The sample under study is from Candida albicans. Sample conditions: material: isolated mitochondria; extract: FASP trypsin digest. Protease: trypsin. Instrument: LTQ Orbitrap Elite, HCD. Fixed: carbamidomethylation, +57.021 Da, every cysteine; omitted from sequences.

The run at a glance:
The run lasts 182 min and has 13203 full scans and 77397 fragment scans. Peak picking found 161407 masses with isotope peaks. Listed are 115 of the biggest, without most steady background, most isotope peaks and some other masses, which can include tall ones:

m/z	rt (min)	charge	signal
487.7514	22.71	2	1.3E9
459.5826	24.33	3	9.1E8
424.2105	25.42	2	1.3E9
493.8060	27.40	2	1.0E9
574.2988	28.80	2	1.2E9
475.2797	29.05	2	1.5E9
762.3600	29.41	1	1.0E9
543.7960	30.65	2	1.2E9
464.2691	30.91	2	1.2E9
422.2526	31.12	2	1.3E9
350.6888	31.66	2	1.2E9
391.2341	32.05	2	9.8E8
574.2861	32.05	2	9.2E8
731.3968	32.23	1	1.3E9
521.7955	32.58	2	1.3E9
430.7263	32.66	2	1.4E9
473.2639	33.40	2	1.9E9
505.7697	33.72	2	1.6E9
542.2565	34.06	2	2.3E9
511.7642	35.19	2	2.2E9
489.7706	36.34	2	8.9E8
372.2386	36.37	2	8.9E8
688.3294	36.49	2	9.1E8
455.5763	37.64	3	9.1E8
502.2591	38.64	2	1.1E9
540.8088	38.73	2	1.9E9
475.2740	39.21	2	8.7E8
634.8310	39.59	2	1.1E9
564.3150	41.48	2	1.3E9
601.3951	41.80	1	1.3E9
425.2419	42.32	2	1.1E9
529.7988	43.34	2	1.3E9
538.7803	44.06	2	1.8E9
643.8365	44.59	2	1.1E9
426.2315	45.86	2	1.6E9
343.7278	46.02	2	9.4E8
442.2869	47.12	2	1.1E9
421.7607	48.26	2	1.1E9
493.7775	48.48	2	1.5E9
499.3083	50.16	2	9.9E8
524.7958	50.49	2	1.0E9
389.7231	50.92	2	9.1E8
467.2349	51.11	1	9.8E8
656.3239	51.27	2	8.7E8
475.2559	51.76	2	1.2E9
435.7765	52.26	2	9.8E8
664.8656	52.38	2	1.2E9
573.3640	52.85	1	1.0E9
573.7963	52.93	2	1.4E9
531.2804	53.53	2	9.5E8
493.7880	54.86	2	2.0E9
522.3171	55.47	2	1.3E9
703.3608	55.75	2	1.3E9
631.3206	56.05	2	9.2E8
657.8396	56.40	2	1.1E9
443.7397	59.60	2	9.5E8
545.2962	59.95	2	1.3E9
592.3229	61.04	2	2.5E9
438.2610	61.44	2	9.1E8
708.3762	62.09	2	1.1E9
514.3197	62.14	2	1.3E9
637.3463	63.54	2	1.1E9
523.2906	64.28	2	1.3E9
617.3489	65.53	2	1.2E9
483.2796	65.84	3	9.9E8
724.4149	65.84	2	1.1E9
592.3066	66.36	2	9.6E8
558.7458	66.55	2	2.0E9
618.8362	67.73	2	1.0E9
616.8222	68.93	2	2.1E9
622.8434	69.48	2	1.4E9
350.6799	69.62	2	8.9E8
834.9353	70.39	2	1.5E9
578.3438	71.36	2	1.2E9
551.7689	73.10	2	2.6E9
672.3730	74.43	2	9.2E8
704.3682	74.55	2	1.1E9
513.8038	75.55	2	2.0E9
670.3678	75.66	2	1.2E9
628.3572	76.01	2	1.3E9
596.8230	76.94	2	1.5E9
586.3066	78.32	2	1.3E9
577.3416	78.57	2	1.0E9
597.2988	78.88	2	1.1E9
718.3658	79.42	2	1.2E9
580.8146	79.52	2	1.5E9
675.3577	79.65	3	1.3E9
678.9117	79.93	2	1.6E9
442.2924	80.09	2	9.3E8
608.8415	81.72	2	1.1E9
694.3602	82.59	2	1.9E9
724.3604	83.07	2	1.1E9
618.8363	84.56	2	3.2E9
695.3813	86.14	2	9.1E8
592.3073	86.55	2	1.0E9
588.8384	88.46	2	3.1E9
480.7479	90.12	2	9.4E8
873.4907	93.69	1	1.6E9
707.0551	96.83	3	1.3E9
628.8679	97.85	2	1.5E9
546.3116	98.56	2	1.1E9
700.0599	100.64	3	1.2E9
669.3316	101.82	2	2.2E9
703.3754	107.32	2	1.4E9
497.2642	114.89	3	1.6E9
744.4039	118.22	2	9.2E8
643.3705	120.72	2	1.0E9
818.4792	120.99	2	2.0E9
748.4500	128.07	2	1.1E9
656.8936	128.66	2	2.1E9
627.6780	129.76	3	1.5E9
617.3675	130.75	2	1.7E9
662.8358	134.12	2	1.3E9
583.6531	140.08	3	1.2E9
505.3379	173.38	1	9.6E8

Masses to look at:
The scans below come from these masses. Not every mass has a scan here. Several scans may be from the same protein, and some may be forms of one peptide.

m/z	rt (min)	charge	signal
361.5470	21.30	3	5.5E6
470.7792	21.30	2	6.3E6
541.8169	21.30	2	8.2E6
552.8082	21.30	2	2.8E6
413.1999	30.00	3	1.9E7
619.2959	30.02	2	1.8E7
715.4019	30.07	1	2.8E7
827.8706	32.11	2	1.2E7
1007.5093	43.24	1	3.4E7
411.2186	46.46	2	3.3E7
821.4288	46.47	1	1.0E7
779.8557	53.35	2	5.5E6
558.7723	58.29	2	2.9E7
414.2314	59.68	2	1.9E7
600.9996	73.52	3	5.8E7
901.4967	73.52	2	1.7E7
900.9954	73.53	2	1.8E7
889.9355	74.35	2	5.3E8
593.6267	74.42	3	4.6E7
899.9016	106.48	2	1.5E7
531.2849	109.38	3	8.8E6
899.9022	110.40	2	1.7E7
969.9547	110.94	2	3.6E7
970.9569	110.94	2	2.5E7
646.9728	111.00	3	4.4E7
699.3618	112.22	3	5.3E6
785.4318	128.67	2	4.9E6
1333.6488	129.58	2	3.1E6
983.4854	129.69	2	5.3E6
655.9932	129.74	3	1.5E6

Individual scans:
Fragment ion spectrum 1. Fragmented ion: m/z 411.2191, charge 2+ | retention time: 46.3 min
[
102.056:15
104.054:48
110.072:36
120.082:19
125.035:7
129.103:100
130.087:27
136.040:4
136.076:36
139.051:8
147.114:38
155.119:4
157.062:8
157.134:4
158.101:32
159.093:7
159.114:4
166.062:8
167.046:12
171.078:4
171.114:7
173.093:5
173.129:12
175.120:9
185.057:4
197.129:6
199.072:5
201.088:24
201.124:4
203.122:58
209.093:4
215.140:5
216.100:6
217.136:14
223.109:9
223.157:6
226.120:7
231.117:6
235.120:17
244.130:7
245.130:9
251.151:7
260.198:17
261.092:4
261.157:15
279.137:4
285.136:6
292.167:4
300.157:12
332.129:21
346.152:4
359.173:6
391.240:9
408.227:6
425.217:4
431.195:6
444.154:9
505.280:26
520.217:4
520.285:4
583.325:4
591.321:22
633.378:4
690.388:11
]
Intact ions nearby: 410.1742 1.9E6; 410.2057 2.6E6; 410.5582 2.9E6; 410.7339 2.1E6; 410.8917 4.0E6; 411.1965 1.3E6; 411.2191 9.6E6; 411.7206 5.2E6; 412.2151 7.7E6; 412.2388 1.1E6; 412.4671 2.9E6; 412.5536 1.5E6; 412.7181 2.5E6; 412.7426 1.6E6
Ions assigned: 147.114 y1 +K, 260.198 y2 +I, 391.240 y3 +M, 520.285 y4 +E, 591.321 y5 +A, 690.388 y6 +V, 231.117 b2 +MV, 431.195 b4 +AE, 129.103 y1-H2O, 130.087 y1-NH3, 203.122 a2, 300.157 internal VAE, 332.129 internal AEM, 102.056 immonium E, 104.054 immonium M
Likeliest peptide: MVAEMIK
Confidence in the match: 99%

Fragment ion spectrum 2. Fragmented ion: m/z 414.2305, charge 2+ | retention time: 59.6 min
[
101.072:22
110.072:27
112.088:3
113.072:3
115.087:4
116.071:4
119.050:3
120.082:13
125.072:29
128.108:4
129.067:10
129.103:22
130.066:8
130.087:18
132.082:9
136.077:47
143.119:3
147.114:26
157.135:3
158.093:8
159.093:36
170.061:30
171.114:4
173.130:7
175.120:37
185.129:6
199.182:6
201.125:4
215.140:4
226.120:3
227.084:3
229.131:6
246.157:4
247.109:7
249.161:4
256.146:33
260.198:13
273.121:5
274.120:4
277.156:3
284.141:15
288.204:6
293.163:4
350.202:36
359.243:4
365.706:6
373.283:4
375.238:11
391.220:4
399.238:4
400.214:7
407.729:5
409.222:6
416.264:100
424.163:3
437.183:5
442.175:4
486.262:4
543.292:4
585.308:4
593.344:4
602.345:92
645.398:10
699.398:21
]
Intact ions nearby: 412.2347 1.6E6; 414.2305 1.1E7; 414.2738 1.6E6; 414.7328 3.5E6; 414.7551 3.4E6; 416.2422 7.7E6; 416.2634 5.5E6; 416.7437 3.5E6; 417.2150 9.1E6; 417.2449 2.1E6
Ions assigned: 175.120 y1 +R, 246.157 y2 +A, 359.243 y3 +L, 416.264 y4 +G, 602.345 y5 +W, 699.398 y6 +P, 350.202 y6^2, 129.067 b2 +GA, 226.120 b3 +P, 158.093 y1-NH3, 229.131 y2-NH3, 399.238 y4-NH3, 293.163 y5-NH3^2, 101.072 a2, 143.119 internal GL-CO, 157.135 internal LA-CO, 171.114 internal GL, 185.129 internal LA, 256.146 internal PW-CO, 284.141 internal PW, 112.088 immonium R-NH3, 159.093 immonium W
Likeliest peptide: GAPWGLAR
Confidence in the match: 99%

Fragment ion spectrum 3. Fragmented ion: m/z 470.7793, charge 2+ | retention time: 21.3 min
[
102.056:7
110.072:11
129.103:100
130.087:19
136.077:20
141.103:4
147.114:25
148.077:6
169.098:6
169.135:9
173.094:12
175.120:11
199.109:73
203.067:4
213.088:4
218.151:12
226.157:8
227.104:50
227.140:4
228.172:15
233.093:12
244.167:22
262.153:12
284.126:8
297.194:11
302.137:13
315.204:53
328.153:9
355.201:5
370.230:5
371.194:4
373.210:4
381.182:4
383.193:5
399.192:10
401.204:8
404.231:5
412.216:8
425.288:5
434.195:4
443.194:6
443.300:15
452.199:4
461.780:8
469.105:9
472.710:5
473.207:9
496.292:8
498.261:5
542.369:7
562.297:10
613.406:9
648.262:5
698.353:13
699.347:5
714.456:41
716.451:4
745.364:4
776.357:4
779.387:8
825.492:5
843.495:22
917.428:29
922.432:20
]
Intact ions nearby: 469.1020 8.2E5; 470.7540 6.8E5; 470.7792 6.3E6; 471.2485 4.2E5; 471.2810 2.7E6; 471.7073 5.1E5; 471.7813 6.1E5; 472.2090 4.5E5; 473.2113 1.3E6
Ions assigned: 147.114 y1 +K, 218.151 y2 +A, 315.204 y3 +P, 443.300 y4 +K, 542.369 y5 +V, 613.406 y6 +A, 714.456 y7 +T, 843.495 y8 +E, 227.104 b2 +PE, 328.153 b3 +T, 399.192 b4 +A, 498.261 b5 +V, 129.103 y1-H2O, 130.087 y1-NH3, 297.194 y3-H2O, 425.288 y4-H2O, 825.492 y8-H2O, 381.182 b4-H2O, 199.109 a2, 371.194 a4, 141.103 internal PA-CO, 169.098 internal PA, 173.094 internal TA, 226.157 internal KP, 228.172 internal VK, 284.126 internal ETA-H2O, 302.137 internal ETA, 401.204 internal ETAV, 102.056 immonium E
Likeliest peptide: PETAVKPAK
Confidence in the match: 99%

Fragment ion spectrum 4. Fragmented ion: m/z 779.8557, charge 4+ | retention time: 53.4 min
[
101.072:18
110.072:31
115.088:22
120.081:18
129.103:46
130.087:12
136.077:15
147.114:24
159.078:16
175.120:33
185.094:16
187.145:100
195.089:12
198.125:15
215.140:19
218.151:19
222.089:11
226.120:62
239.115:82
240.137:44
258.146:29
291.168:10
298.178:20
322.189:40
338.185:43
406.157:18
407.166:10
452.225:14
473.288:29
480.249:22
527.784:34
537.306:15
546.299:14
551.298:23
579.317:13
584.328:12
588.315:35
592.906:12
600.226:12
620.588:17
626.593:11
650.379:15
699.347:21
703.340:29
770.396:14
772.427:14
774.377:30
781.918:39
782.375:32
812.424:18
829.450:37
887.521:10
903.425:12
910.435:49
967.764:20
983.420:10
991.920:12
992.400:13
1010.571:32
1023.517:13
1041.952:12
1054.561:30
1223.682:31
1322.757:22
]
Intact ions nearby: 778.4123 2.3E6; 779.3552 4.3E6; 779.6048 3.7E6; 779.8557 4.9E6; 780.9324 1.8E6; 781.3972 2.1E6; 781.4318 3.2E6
Ions assigned: 147.114 y1 +K, 218.151 y2 +A, 537.306 y5 +YGV, 910.435 y9, 1023.517 y10 +I, 215.140 b2 +TI, 129.103 y1-H2O, 130.087 y1-NH3, 480.249 b5-NH3, 187.145 a2, 240.137 internal IGS-H2O, 258.146 internal IGS, 600.226 internal PQGDSD, 101.072 immonium Q, 110.072 immonium H, 136.077 immonium Y
Likeliest peptide: TIPQGDSDIDGNGHGTHCAGTIGSNDYGVAK at M+2
Confidence in the match: 45%
Alternatives: TIPQGDSDIDGN(deam)GHGTHCAGTIGSNDYGVAK at M+1 10%

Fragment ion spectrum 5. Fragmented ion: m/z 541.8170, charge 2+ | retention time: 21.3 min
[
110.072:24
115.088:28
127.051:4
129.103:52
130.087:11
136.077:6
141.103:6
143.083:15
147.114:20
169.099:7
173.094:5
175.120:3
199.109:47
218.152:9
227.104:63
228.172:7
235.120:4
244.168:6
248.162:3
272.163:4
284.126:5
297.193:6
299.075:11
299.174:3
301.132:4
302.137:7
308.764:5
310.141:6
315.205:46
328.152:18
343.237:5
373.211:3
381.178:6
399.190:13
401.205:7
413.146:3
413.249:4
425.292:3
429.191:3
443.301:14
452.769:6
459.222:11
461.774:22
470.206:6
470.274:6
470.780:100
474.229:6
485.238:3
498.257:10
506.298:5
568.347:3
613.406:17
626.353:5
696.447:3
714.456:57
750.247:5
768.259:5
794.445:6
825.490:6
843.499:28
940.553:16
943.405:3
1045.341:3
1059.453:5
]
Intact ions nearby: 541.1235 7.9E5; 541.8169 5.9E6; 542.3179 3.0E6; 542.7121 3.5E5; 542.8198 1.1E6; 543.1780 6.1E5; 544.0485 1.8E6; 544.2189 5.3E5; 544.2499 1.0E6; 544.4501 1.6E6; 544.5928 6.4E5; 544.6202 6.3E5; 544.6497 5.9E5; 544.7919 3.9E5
Against scan 3, this peptide measures about 142.08 Da heavier. The two peak together, so the shorter may have broken off the longer in the ion source. Shared peaks include scan 3's y1, y2, y3, y4, y6, y7 and y8.
Ions assigned: 147.114 y1 +K, 218.152 y2 +A, 315.205 y3 +P, 443.301 y4 +K, 613.406 y6 +AV, 714.456 y7 +T, 843.499 y8 +E, 940.553 y9 +P, 470.780 y9^2, 506.298 y10^2 +A, 143.083 b2 +AA, 129.103 y1-H2O, 130.087 y1-NH3, 297.193 y3-H2O, 425.292 y4-H2O, 696.447 y7-H2O, 825.490 y8-H2O, 413.249 y8-H2O^2, 461.774 y9-H2O^2, 115.088 a2, 141.103 internal AP-CO, 169.099 internal AP, 173.094 internal TA, 199.109 internal PE-CO, 227.104 internal PE, 228.172 internal VK, 272.163 internal TAV, 284.126 internal ETA-H2O, 302.137 internal ETA, 310.141 internal PET-H2O, 328.152 internal PET, 399.190 internal APET, 401.205 internal ETAV, 498.257 internal PETAV, 626.353 internal PETAVK
Likeliest peptide: AAPETAVKPAK
Confidence in the match: 99%

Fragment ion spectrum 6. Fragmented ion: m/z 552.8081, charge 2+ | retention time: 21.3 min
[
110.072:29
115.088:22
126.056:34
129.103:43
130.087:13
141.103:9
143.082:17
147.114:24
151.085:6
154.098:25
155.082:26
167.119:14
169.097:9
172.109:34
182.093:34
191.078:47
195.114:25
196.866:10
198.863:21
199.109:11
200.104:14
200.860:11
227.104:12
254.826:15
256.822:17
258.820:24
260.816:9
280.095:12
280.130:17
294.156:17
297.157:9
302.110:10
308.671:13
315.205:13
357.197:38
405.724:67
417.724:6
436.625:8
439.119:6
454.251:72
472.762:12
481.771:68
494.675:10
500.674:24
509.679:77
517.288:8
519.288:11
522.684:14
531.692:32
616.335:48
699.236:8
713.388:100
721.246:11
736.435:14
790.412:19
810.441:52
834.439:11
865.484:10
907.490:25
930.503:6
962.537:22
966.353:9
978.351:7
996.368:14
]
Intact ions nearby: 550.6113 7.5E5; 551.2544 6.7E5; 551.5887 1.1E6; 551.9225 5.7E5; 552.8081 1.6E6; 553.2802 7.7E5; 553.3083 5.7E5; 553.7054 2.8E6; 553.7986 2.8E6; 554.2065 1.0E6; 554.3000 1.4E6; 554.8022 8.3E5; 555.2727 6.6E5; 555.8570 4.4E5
Compared with scan 5, this peptide measures about 21.98 Da heavier. Recurring here: scan 5's b2, y1 and y3. Shifted by that mass, divided by the ion's charge: scan 5's y8 to 865.484, y9 to 962.537, y9^2 to 481.771, y10^2 to 517.288.
Ions assigned: 147.114 y1 +K, 315.205 y3 +PA, 865.484 y8, 962.537 y9 +P, 481.771 y9^2, 517.288 y10^2 +A, 143.082 b2 +AA, 790.412 b8, 129.103 y1-H2O, 130.087 y1-NH3, 472.762 y9-H2O^2, 115.088 a2
Likeliest peptide: AAPETAVKPAK + a sodium ion in place of a proton (+21.982 Da) (site open)
Confidence in the match: 90%

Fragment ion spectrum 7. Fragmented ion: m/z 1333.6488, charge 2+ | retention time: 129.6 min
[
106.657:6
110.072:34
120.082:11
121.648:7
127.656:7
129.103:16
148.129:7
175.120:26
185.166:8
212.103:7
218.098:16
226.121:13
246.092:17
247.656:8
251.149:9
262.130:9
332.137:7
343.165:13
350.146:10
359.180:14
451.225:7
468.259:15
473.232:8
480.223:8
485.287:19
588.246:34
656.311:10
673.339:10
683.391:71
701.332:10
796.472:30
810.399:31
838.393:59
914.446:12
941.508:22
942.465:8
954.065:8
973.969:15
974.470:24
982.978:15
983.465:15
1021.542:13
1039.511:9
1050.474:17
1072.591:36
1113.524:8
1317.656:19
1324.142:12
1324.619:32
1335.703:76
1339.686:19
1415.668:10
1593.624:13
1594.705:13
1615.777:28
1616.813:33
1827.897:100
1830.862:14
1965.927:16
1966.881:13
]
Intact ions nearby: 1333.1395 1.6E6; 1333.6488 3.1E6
Ions assigned: 175.120 y1 +R, 485.287 y4 +PNV, 683.391 y6 +PT, 796.472 y7 +I, 1072.591 y9 +FE, 1827.897 y16, 914.446 y16^2, 982.978 y17^2 +H, 1039.511 y18^2 +L, 246.092 b2 +NM, 359.180 b3 +I, 588.246 b5 +ND, 701.332 b6 +L, 838.393 b7 +H, 1050.474 b9 +PD, 468.259 y4-NH3, 973.969 y17-H2O^2, 974.470 y17-NH3^2, 218.098 a2, 673.339 a6, 810.399 a7, 1324.142 p-H2O^2, 1324.619 p-NH3^2, 212.103 internal PN, 343.165 internal IND, 350.146 internal HPD, 480.223 internal NDLH, 110.072 immonium H, 120.082 immonium F
Likeliest peptide: NMINDLHPDGLEEDFEIPTPNVR at M+1
Confidence in the match: 90%

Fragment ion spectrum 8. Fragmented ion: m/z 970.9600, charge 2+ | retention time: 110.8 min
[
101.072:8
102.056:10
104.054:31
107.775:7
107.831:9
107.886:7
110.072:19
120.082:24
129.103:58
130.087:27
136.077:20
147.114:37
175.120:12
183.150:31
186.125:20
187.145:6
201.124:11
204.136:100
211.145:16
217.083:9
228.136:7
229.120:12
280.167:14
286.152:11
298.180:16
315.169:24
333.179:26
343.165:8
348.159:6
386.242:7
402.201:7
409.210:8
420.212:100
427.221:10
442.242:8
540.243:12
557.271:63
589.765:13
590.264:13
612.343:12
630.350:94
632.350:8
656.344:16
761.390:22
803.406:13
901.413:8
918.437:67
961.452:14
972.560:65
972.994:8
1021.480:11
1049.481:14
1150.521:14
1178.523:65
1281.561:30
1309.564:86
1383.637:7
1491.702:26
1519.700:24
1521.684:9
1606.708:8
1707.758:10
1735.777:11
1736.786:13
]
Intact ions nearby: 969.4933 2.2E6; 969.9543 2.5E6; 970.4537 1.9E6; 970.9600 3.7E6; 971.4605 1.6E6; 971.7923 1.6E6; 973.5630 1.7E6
Ions assigned: 147.114 y1 +K, 204.136 y2 +G, 333.179 y3 +E, 420.212 y4 +S, 630.350 y6 +PI, 761.390 y7 +M, 1021.480 y9 +ME, 286.152 b2 +RE, 442.242 b4 +GV, 557.271 b5 +D, 656.344 b6 +V, 803.406 b7 +F, 918.437 b8 +D, 1049.481 b9 +M, 1178.523 b10 +E, 589.765 b10^2, 1309.564 b11 +M, 1519.700 b13 +PI, 1735.777 b15 +SE, 129.103 y1-H2O, 130.087 y1-NH3, 186.125 y2-H2O, 315.169 y3-H2O, 402.201 y4-H2O, 612.343 y6-H2O, 540.243 b5-NH3, 901.413 b8-NH3, 1150.521 a10, 1281.561 a11, 1491.702 a13, 961.452 p-NH3^2, 183.150 internal PI-CO, 201.124 internal IS, 211.145 internal PI, 217.083 internal SE, 280.167 internal PIS-H2O, 298.180 internal PIS, 427.221 internal PISE, 102.056 immonium E, 104.054 immonium M, 120.082 immonium F, 590.264 b10^2 iso1, 1736.786 b15 iso1
Likeliest peptide: REGVDVFDMEMPISEGK at M+2
Confidence in the match: 99%

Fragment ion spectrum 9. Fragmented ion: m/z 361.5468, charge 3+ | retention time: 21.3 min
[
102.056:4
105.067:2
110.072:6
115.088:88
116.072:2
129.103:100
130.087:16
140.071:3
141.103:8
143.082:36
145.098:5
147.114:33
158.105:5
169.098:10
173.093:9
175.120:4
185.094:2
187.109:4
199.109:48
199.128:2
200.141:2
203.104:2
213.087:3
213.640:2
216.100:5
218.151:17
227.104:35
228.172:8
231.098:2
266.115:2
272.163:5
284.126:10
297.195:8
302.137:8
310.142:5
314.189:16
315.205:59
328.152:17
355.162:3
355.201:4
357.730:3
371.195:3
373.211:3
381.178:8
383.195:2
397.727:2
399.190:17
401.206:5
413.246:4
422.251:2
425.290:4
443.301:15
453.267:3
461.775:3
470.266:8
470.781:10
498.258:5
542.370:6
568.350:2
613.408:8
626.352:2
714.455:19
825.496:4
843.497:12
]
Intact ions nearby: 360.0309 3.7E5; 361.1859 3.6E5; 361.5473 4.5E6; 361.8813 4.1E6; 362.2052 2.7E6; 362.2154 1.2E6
The same neutral mass as scan 5, at another charge and at about the same time. Shared peaks include scan 5's y1, y2, y3, y4, y6, y7, y8 and y9^2.
Ions assigned: 147.114 y1 +K, 218.151 y2 +A, 315.205 y3 +P, 158.105 y3^2, 443.301 y4 +K, 542.370 y5 +V, 613.408 y6 +A, 714.455 y7 +T, 357.730 y7^2, 843.497 y8 +E, 422.251 y8^2, 470.781 y9^2 +P, 314.189 y9^3, 143.082 b2 +AA, 129.103 y1-H2O, 130.087 y1-NH3, 200.141 y2-H2O, 297.195 y3-H2O, 425.290 y4-H2O, 213.640 y4-NH3^2, 825.496 y8-H2O, 413.246 y8-H2O^2, 461.775 y9-H2O^2, 115.088 a2, 141.103 internal AP-CO, 145.098 internal TA-CO, 169.098 internal AP, 173.093 internal TA, 199.109 internal PE-CO, 203.104 internal ET-CO, 213.087 internal ET-H2O, 227.104 internal PE, 228.172 internal VK, 231.098 internal ET, 272.163 internal TAV, 284.126 internal ETA-H2O, 302.137 internal ETA, 310.142 internal PET-H2O, 328.152 internal PET, 399.190 internal APET, 401.206 internal ETAV, 498.258 internal PETAV, 626.352 internal PETAVK, 102.056 immonium E
Likeliest peptide: AAPETAVKPAK
Confidence in the match: 99%

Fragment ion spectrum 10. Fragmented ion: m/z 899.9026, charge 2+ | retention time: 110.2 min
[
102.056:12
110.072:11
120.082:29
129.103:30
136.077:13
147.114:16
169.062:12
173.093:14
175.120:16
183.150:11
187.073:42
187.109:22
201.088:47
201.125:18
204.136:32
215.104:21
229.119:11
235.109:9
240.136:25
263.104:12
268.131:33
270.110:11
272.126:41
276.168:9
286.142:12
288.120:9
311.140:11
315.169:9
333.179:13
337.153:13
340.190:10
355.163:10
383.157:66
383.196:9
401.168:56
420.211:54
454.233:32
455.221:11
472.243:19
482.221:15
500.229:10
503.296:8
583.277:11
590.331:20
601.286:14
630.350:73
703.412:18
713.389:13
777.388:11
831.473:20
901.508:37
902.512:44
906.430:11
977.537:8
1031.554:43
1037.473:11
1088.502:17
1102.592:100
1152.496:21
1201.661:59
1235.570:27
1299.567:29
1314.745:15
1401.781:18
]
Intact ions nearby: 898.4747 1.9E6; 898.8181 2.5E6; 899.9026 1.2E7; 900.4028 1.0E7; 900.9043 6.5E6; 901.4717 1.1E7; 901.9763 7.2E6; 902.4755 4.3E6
Ions assigned: 147.114 y1 +K, 204.136 y2 +G, 333.179 y3 +E, 420.211 y4 +S, 630.350 y6 +PI, 777.388 y7 +M(ox), 906.430 y8 +E, 1037.473 y9 +M, 1152.496 y10 +D, 1299.567 y11 +F, 187.073 b2 +EG, 286.142 b3 +V, 401.168 b4 +D, 129.103 y1-H2O, 187.109 y2-NH3, 315.169 y3-H2O, 713.389 y7-CH4SO, 1088.502 y10-CH4SO, 1235.570 y11-CH4SO, 169.062 b2-H2O, 268.131 b3-H2O, 383.157 b4-H2O, 102.056 a1, 272.126 internal GVD, 120.082 immonium F
Likeliest peptide: EGVDVFDMEM(ox)PISEGK
Confidence in the match: 98%

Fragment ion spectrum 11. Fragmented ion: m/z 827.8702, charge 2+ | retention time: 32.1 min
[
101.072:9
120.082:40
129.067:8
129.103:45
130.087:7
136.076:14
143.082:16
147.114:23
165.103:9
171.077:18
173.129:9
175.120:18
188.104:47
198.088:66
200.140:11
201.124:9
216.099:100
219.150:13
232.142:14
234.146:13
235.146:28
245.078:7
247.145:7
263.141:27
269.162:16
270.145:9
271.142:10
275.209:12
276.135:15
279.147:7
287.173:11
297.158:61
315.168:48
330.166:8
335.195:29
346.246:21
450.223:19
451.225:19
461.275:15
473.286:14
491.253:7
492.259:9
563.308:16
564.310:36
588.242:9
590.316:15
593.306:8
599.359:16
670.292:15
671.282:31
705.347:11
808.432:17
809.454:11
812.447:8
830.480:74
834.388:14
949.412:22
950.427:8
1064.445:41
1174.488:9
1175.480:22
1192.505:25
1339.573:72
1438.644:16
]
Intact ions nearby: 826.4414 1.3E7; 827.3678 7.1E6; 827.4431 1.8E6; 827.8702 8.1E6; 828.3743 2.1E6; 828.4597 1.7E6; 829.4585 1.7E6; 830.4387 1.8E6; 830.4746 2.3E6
Ions assigned: 147.114 y1 +K, 275.209 y2 +K, 346.246 y3 +A, 461.275 y4 +D, 590.316 y5 +E, 705.347 y6 +D, 834.388 y7 +E, 949.412 y8 +D, 1064.445 y9 +D, 1192.505 y10 +Q, 1339.573 y11 +F, 670.292 y11^2, 1438.644 y12 +V, 216.099 b2 +NT, 315.168 b3 +V, 129.103 y1-H2O, 130.087 y1-NH3, 1174.488 y10-H2O, 1175.480 y10-NH3, 588.242 y10-NH3^2, 198.088 b2-H2O, 297.158 b3-H2O, 188.104 a2, 287.173 a3, 173.129 internal TV-CO, 200.140 internal AK, 201.124 internal TV, 219.150 internal VF-CO, 245.078 internal DE, 247.145 internal VF, 276.135 internal FQ, 101.072 immonium Q, 120.082 immonium F
Likeliest peptide: NTVFQDDEDEDAKK at M+1
Confidence in the match: 99%

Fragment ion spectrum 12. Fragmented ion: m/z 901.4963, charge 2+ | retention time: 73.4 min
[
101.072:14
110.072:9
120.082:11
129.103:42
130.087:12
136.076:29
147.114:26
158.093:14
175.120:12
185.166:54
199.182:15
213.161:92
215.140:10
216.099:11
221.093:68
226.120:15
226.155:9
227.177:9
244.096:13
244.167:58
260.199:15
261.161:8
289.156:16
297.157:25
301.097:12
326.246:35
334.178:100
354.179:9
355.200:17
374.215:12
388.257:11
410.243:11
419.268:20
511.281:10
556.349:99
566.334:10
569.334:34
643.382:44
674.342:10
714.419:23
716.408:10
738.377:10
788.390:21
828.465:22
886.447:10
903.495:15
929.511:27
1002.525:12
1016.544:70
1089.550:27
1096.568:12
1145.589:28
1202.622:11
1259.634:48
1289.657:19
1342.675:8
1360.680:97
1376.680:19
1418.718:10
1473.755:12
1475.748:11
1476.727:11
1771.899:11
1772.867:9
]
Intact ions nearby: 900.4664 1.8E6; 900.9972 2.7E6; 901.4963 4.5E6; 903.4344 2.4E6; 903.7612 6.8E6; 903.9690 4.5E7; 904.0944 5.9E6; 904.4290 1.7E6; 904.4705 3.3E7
Ions assigned: 147.114 y1 +K, 244.167 y2 +P, 569.334 y5 +PVE, 716.408 y6 +F, 1202.622 y10, 1289.657 y11 +S, 1376.680 y12 +S, 1475.748 y13 +V, 738.377 y13^2, 213.161 b2 +VI, 326.246 b3 +I, 129.103 y1-H2O, 130.087 y1-NH3, 226.155 y2-H2O, 355.200 y3-H2O, 185.166 a2, 120.082 immonium F
Likeliest peptide: VIIVSSDNEKFPVEPK at M+1
Confidence in the match: 99%

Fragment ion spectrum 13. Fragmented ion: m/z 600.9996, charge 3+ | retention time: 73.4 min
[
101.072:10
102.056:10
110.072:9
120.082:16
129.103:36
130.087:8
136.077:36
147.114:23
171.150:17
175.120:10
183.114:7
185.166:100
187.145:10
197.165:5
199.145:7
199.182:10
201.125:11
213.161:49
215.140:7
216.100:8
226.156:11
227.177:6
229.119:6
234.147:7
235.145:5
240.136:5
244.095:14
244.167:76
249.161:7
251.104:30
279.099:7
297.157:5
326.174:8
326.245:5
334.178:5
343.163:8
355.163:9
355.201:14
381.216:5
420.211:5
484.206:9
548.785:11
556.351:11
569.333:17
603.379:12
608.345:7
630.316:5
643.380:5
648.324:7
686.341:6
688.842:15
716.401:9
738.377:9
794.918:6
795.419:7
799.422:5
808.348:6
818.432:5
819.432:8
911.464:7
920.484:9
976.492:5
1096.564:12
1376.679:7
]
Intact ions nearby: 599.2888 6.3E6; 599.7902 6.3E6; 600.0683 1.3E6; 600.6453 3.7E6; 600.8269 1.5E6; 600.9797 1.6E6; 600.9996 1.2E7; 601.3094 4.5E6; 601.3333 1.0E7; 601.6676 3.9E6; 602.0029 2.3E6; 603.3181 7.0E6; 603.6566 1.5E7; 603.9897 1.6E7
Ions assigned: 147.114 y1 +K, 244.167 y2 +P, 569.333 y5 +PVE, 716.401 y6 +F, 1376.679 y12, 688.842 y12^2, 738.377 y13^2 +V, 794.918 y14^2 +I, 213.161 b2 +VI, 326.245 b3 +I, 129.103 y1-H2O, 130.087 y1-NH3, 226.156 y2-H2O, 355.201 y3-H2O, 819.432 b15-NH3^2, 185.166 a2, 199.182 internal II-CO, 201.125 internal VE-CO, 216.100 internal NE-CO, 227.177 internal II, 229.119 internal VE, 244.095 internal NE, 326.174 internal PVE, 102.056 immonium E, 120.082 immonium F, 795.419 y14^2 iso1
Likeliest peptide: VIIVSSDNEKFPVEPK
Confidence in the match: 90%

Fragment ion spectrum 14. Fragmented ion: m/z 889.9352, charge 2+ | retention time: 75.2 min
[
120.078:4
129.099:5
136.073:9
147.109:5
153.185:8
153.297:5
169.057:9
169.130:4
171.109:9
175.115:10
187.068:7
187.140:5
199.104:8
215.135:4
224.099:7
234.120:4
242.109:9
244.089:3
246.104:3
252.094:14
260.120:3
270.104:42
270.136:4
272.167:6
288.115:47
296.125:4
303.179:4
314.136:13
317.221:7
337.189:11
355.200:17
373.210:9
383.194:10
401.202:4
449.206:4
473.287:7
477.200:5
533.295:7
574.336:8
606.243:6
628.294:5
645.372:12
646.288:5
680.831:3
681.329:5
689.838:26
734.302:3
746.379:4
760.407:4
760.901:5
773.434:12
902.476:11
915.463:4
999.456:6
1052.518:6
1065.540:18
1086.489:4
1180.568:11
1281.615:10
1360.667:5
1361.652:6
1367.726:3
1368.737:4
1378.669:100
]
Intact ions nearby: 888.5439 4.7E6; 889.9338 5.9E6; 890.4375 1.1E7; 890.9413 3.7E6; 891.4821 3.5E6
Ions assigned: 303.179 y2 +QR, 473.287 y4 +GL, 574.336 y5 +T, 645.372 y6 +A, 773.434 y7 +Q, 902.476 y8 +E, 1065.540 y9 +Y, 1180.568 y10 +D, 1281.615 y11 +T, 1378.669 y12 +P, 689.838 y12^2, 746.379 y13^2 +I, 401.202 b4, 1360.667 y12-H2O, 1361.652 y12-NH3, 680.831 y12-H2O^2, 681.329 y12-NH3^2, 383.194 b4-H2O, 373.210 a4, 296.125 internal PTD-H2O, 314.136 internal PTD, 477.200 internal PTDY, 606.243 internal PTDYE, 734.302 internal PTDYEQ
Likeliest peptide: EGTIPTDYEQATGLQR
Confidence in the match: 99%

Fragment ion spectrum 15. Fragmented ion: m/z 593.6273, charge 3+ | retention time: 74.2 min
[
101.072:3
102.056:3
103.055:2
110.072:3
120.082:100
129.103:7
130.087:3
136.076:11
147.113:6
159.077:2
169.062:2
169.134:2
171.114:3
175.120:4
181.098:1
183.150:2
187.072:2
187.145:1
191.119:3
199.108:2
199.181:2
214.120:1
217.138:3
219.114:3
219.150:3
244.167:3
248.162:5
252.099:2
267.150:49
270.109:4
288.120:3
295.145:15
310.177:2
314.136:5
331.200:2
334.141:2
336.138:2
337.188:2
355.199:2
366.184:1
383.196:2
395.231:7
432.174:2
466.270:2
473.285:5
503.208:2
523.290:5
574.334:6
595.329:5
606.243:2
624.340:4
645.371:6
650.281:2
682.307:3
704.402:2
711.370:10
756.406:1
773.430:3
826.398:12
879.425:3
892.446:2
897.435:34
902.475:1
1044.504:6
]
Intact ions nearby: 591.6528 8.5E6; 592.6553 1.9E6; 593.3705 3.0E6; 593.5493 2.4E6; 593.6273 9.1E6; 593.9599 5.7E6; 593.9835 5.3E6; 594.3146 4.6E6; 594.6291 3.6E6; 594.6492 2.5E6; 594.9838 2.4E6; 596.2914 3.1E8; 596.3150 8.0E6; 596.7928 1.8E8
Same neutral mass as scan 14, at another charge. Shared peaks include scan 14's y4, y5, y6, y7 and y8.
Ions assigned: 175.120 y1 +R, 473.285 y4 +GLQ, 574.334 y5 +T, 645.371 y6 +A, 773.430 y7 +Q, 902.475 y8 +E, 187.072 b2 +EG, 288.120 b3 +T, 756.406 y7-NH3, 169.062 b2-H2O, 270.109 b3-H2O, 383.196 b4-H2O, 102.056 a1, 159.077 a2, 101.072 immonium Q, 136.076 immonium Y
Likeliest peptide: EGTIPTDYEQATGLQR
Confidence in the match: 90%

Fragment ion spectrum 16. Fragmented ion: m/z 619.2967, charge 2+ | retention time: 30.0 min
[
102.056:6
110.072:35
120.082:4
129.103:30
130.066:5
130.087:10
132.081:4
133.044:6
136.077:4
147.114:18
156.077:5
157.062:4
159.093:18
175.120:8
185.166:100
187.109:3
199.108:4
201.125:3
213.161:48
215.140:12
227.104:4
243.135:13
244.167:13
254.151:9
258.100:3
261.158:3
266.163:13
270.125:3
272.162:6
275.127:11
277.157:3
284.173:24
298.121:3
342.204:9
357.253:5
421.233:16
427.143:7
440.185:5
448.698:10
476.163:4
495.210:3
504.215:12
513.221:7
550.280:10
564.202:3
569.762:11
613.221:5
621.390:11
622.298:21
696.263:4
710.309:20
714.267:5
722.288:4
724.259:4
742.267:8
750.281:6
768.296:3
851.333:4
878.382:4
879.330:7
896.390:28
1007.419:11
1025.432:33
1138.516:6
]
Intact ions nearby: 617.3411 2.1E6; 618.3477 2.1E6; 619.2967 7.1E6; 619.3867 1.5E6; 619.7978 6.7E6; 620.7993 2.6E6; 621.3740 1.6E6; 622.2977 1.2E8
Ions assigned: 147.114 y1 +K, 284.173 y2 +H, 421.233 y3 +H, 550.280 y4 +E, 710.309 y5 +C, 896.390 y6 +W, 448.698 y6^2, 1025.432 y7 +E, 513.221 y7^2, 1138.516 y8 +L, 569.762 y8^2, 213.161 b2 +VL, 342.204 b3 +E, 129.103 y1-H2O, 130.087 y1-NH3, 266.163 y2-H2O, 878.382 y6-H2O, 440.185 y6-NH3^2, 1007.419 y7-H2O, 504.215 y7-H2O^2, 185.166 a2, 215.140 internal LE-CO, 243.135 internal LE, 275.127 internal HH, 427.143 internal CEH, 476.163 internal EWC, 564.202 internal CEHH, 613.221 internal WCEH, 102.056 immonium E, 110.072 immonium H, 133.044 immonium C(cam), 159.093 immonium W
Likeliest peptide: VLEWCEHHK
Confidence in the match: 99%

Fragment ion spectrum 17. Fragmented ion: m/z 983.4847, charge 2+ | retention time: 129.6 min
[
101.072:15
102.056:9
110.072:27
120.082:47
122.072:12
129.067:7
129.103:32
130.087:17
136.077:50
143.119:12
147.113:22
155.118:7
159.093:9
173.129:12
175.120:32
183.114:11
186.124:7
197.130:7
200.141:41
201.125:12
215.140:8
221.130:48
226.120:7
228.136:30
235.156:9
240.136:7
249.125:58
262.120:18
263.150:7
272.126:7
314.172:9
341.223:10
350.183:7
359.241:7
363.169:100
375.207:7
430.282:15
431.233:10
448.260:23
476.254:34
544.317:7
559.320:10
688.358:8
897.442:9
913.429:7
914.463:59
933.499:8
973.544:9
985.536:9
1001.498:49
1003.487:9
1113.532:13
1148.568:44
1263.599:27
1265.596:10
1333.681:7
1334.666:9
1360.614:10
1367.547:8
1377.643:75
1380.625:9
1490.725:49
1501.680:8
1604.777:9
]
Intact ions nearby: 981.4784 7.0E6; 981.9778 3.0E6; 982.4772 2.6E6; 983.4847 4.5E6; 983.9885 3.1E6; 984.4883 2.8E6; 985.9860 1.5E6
Ions assigned: 175.120 y1 +R, 359.241 y3 +AI, 430.282 y4 +A, 559.320 y5 +E, 914.463 y8 +PEE, 1001.498 y9 +S, 1148.568 y10 +F, 1263.599 y11 +D, 1377.643 y12 +N, 1490.725 y13 +I, 249.125 b2 +TF, 363.169 b3 +N, 476.254 b4 +I, 897.442 y8-NH3, 1360.614 y12-NH3, 221.130 a2, 448.260 a4, 200.141 internal NI-CO, 228.136 internal NI, 262.120 internal FN, 272.126 internal EAA, 341.223 internal NII, 375.207 internal FNI, 102.056 immonium E, 120.082 immonium F
Likeliest peptide: TFNIINDFSPEEEAAIR
Confidence in the match: 99%

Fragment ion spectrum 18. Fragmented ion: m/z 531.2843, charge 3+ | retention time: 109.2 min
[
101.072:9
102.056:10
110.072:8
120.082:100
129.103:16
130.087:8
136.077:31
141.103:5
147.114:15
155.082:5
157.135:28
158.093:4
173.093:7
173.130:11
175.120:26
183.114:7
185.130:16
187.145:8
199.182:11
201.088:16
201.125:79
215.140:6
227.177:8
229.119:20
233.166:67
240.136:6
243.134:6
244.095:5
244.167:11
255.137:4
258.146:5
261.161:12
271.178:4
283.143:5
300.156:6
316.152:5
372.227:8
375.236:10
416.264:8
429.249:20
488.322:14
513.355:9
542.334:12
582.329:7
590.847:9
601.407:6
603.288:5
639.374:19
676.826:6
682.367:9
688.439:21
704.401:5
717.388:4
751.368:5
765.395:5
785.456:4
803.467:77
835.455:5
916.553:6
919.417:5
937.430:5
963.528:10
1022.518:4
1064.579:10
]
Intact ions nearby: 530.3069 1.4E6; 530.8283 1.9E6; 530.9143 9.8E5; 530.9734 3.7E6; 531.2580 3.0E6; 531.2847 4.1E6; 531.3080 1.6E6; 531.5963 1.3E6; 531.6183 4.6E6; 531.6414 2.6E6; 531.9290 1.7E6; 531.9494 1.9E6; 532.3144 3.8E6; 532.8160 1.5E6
Ions assigned: nothing assigned
Likeliest peptide: unidentified

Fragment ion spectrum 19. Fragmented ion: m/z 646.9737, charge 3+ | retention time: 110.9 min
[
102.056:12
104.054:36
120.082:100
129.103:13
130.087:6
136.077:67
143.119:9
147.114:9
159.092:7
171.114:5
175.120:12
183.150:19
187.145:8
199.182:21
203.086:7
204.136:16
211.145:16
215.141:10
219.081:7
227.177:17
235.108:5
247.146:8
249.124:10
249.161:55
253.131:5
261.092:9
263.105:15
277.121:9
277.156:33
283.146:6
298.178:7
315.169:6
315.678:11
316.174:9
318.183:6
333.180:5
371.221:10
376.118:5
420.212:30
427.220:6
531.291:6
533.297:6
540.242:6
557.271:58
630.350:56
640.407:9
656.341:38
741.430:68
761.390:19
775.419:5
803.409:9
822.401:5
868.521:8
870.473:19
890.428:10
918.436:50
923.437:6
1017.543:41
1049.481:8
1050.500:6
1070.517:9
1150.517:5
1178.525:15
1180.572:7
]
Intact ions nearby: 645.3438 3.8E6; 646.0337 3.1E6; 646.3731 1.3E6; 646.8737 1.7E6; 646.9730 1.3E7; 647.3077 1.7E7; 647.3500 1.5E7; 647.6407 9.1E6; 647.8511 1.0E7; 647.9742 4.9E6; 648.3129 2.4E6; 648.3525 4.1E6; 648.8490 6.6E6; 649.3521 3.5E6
Relative to scan 10, the neutral mass is about 140.11 Da heavier. Recurring here: scan 10's y1, y2, y3, y4 and y6.
Ions assigned: 147.114 y1 +K, 204.136 y2 +G, 333.180 y3 +E, 420.212 y4 +S, 533.297 y5 +I, 630.350 y6 +P, 315.678 y6^2, 761.390 y7 +M, 890.428 y8 +E, 557.271 b5, 656.341 b6 +V, 803.409 b7 +F, 918.436 b8 +D, 1049.481 b9 +M, 1178.525 b10 +E, 129.103 y1-H2O, 130.087 y1-NH3, 315.169 y3-H2O, 540.242 b5-NH3, 775.419 a7, 183.150 internal PI-CO, 211.145 internal PI, 235.108 internal FD-CO, 247.146 internal VF, 261.092 internal ME, 263.105 internal FD, 298.178 internal PIS, 376.118 internal DME, 427.220 internal PISE, 102.056 immonium E, 104.054 immonium M, 120.082 immonium F
Likeliest peptide: REGVDVFDMEMPISEGK
Confidence in the match: 99%
Likely interfering peptide: LYFEPINLER (2+), giving 175.120 y1, 277.156 b2, 531.291 y4, 741.430 y6, 870.473 y7, 1017.543 y8

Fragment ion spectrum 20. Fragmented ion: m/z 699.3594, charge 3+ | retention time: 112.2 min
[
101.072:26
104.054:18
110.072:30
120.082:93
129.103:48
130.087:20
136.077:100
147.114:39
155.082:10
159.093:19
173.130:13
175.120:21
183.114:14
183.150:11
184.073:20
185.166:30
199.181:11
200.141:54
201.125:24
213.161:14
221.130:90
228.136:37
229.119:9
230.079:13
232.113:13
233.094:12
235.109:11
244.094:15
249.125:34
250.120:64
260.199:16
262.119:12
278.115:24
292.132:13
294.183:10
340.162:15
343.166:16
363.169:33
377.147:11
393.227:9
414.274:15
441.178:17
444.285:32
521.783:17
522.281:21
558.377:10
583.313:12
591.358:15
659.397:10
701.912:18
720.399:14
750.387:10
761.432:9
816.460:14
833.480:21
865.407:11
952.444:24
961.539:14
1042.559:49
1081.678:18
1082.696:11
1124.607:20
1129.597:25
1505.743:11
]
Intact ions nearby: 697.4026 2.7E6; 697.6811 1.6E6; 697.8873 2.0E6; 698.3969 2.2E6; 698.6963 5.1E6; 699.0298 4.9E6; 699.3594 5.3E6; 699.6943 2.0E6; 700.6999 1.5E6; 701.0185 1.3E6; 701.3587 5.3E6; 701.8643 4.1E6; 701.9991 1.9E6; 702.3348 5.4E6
Ions assigned: 147.114 y1 +K, 558.377 y5, 816.460 y7 +EE, 1042.559 y9 +PE, 521.783 y9^2, 1129.597 y10 +S, 1505.743 y13 +NDF, 249.125 b2 +TF, 363.169 b3 +N, 129.103 y1-H2O, 130.087 y1-NH3, 200.141 y3-NH3^2, 221.130 a2, 343.166 internal IND, 377.147 internal NDF, 120.082 immonium F, 522.281 y9^2 iso1
Likeliest peptide: TFNIINDFSPEEEAAIRK at M+2
Confidence in the match: 90%

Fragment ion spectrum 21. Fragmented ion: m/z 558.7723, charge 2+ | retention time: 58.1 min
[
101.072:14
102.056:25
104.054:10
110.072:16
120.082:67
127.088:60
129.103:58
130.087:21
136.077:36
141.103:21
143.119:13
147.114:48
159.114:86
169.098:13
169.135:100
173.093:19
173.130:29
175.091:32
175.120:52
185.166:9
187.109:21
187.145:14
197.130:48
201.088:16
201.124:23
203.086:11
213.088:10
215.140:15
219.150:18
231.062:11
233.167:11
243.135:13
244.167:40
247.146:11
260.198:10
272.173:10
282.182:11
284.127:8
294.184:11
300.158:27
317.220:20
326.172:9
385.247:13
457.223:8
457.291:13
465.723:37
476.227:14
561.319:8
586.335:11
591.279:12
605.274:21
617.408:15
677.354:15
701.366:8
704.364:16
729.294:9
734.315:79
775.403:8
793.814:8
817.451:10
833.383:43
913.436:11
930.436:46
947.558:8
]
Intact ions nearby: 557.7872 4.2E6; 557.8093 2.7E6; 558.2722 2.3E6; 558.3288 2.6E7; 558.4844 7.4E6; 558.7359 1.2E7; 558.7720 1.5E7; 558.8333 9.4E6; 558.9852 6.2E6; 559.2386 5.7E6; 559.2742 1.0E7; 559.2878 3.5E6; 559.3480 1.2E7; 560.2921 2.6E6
Ions assigned: 175.120 y1 +R, 476.227 y3 +WD, 605.274 y4 +E, 734.315 y5 +E, 833.383 y6 +V, 930.436 y7 +P, 465.723 y7^2, 187.109 b2 +SV, 169.098 b2-H2O, 159.114 a2, 326.172 internal PVE, 102.056 immonium E
Likeliest peptide: SVPVEEWDR
Confidence in the match: 99%

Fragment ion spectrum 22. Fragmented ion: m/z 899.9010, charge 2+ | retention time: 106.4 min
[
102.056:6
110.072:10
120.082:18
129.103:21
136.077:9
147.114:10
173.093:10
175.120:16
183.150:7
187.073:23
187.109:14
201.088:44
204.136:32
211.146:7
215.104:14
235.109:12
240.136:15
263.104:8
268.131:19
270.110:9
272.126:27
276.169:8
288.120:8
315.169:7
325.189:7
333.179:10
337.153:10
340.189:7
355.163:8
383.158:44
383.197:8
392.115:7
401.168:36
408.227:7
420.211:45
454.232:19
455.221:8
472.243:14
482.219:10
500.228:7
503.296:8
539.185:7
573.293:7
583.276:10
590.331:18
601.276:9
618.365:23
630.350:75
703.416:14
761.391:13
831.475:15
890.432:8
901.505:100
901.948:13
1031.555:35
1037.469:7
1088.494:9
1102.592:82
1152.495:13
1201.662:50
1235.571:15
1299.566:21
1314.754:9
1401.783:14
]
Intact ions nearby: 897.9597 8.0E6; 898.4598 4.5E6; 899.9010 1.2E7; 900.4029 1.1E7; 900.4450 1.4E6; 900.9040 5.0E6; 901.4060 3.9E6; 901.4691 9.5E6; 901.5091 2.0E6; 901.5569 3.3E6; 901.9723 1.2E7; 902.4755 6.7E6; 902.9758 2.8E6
The same precursor as scan 10, but 4 min earlier. A modification may sit on another residue here, which would move the fragments between the two sites. Shared peaks include that scan's y1, y2, y3, y4, y6, y9, y10 and y11.
Ions assigned: 147.114 y1 +K, 204.136 y2 +G, 333.179 y3 +E, 420.211 y4 +S, 630.350 y6 +PI, 761.391 y7 +M, 890.432 y8 +E, 1037.469 y9 +M(ox), 1152.495 y10 +D, 1299.566 y11 +F, 187.073 b2 +EG, 401.168 b4 +VD, 129.103 y1-H2O, 187.109 y2-NH3, 315.169 y3-H2O, 1088.494 y10-CH4SO, 1235.571 y11-CH4SO, 268.131 b3-H2O, 383.158 b4-H2O, 102.056 a1, 272.126 internal GVD, 392.115 internal DM(ox)E, 539.185 internal FDM(ox)E, 120.082 immonium F
Likeliest peptide: EGVDVFDM(ox)EMPISEGK
Confidence in the match: 99%

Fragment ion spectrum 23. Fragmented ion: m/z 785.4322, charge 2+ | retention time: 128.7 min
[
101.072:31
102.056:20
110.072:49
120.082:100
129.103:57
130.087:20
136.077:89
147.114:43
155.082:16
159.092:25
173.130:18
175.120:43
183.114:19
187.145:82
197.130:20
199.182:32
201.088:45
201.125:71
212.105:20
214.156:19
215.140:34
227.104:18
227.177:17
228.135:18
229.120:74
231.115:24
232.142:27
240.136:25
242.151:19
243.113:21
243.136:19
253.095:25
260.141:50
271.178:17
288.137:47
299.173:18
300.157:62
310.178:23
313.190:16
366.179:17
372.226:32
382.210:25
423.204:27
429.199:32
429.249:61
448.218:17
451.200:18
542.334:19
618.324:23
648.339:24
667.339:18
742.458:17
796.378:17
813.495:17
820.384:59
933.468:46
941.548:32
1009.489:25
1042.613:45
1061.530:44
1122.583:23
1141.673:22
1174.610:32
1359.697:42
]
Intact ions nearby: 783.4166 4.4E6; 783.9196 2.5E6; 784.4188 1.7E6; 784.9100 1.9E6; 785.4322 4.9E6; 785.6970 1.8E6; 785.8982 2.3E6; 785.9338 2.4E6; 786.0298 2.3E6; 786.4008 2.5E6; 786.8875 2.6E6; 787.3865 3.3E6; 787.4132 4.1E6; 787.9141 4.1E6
Ions assigned: 147.114 y1 +K, 372.226 y4 +PGA, 429.249 y5 +G, 542.334 y6 +I, 813.495 y9 +ASL, 941.548 y11 +GA, 1141.673 y13 +VT, 229.120 b2 +DL, 300.157 b3 +A, 429.199 b4 +E, 129.103 y1-H2O, 130.087 y1-NH3, 201.125 a2, 212.105 internal GPG, 102.056 immonium E
Likeliest peptide: DLAEVTGAASLIGPGAK
Confidence in the match: 99%

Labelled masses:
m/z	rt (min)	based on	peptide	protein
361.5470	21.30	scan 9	AAPETAVKPAK	COX4
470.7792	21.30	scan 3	PETAVKPAK	COX4
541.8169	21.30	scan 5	AAPETAVKPAK	COX4
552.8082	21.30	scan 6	AAPETAVKPAK with a sodium ion in place of a proton (+21.982 Da) (unlocalised)	COX4
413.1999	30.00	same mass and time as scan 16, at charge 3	VLEWCEHHK	SKP1
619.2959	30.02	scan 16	VLEWCEHHK	SKP1
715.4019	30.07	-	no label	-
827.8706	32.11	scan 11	NTVFQDDEDEDAKK at M+1	SKP1
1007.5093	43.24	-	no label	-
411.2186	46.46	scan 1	MVAEMIK	SKP1
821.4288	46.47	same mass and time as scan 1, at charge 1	MVAEMIK	SKP1
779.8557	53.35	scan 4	TIPQGDSDIDGNGHGTHCAGTIGSNDYGVAK at M+2 (only a guess)	Proteinase B (A0A1D8PRH0), if the peptide is right
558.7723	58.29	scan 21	SVPVEEWDR	SKP1
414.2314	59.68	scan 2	GAPWGLAR	Proteinase B (A0A1D8PRH0)
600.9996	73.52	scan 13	VIIVSSDNEKFPVEPK	SKP1
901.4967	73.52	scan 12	VIIVSSDNEKFPVEPK at M+1	SKP1
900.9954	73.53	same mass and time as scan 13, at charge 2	VIIVSSDNEKFPVEPK	SKP1
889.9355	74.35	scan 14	EGTIPTDYEQATGLQR	COX4
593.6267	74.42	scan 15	EGTIPTDYEQATGLQR	COX4
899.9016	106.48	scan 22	EGVDVFDM(ox)EMPISEGK	COX4
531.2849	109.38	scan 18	no label	-
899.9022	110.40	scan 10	EGVDVFDMEM(ox)PISEGK	COX4
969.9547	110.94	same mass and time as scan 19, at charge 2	REGVDVFDMEMPISEGK	COX4
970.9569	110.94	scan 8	REGVDVFDMEMPISEGK at M+2	COX4
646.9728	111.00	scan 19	REGVDVFDMEMPISEGK	COX4
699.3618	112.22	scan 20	TFNIINDFSPEEEAAIRK at M+2	SKP1
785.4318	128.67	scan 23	DLAEVTGAASLIGPGAK	COX4
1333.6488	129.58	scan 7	NMINDLHPDGLEEDFEIPTPNVR at M+1	SKP1
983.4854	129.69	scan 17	TFNIINDFSPEEEAAIR	SKP1
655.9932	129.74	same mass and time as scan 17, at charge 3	TFNIINDFSPEEEAAIR	SKP1

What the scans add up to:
- Scans 1, 7, 11, 12, 13, 16, 17, 20 and 21: 8 peptides of E3 ubiquitin ligase complex SCF subunit (SKP1, Q59WE2). These scans cover residues 6-21, 31-53, 60-91, 123-129 and 139-156 of its 164 residues.
- Scans 3, 5, 6, 8, 9, 10, 14, 15, 19, 22 and 23: 6 peptides of Cytochrome c oxidase subunit 4, mitochondrial (COX4, Q5ALV5). These scans cover residues 28-71 and 78-94 of its 157 residues.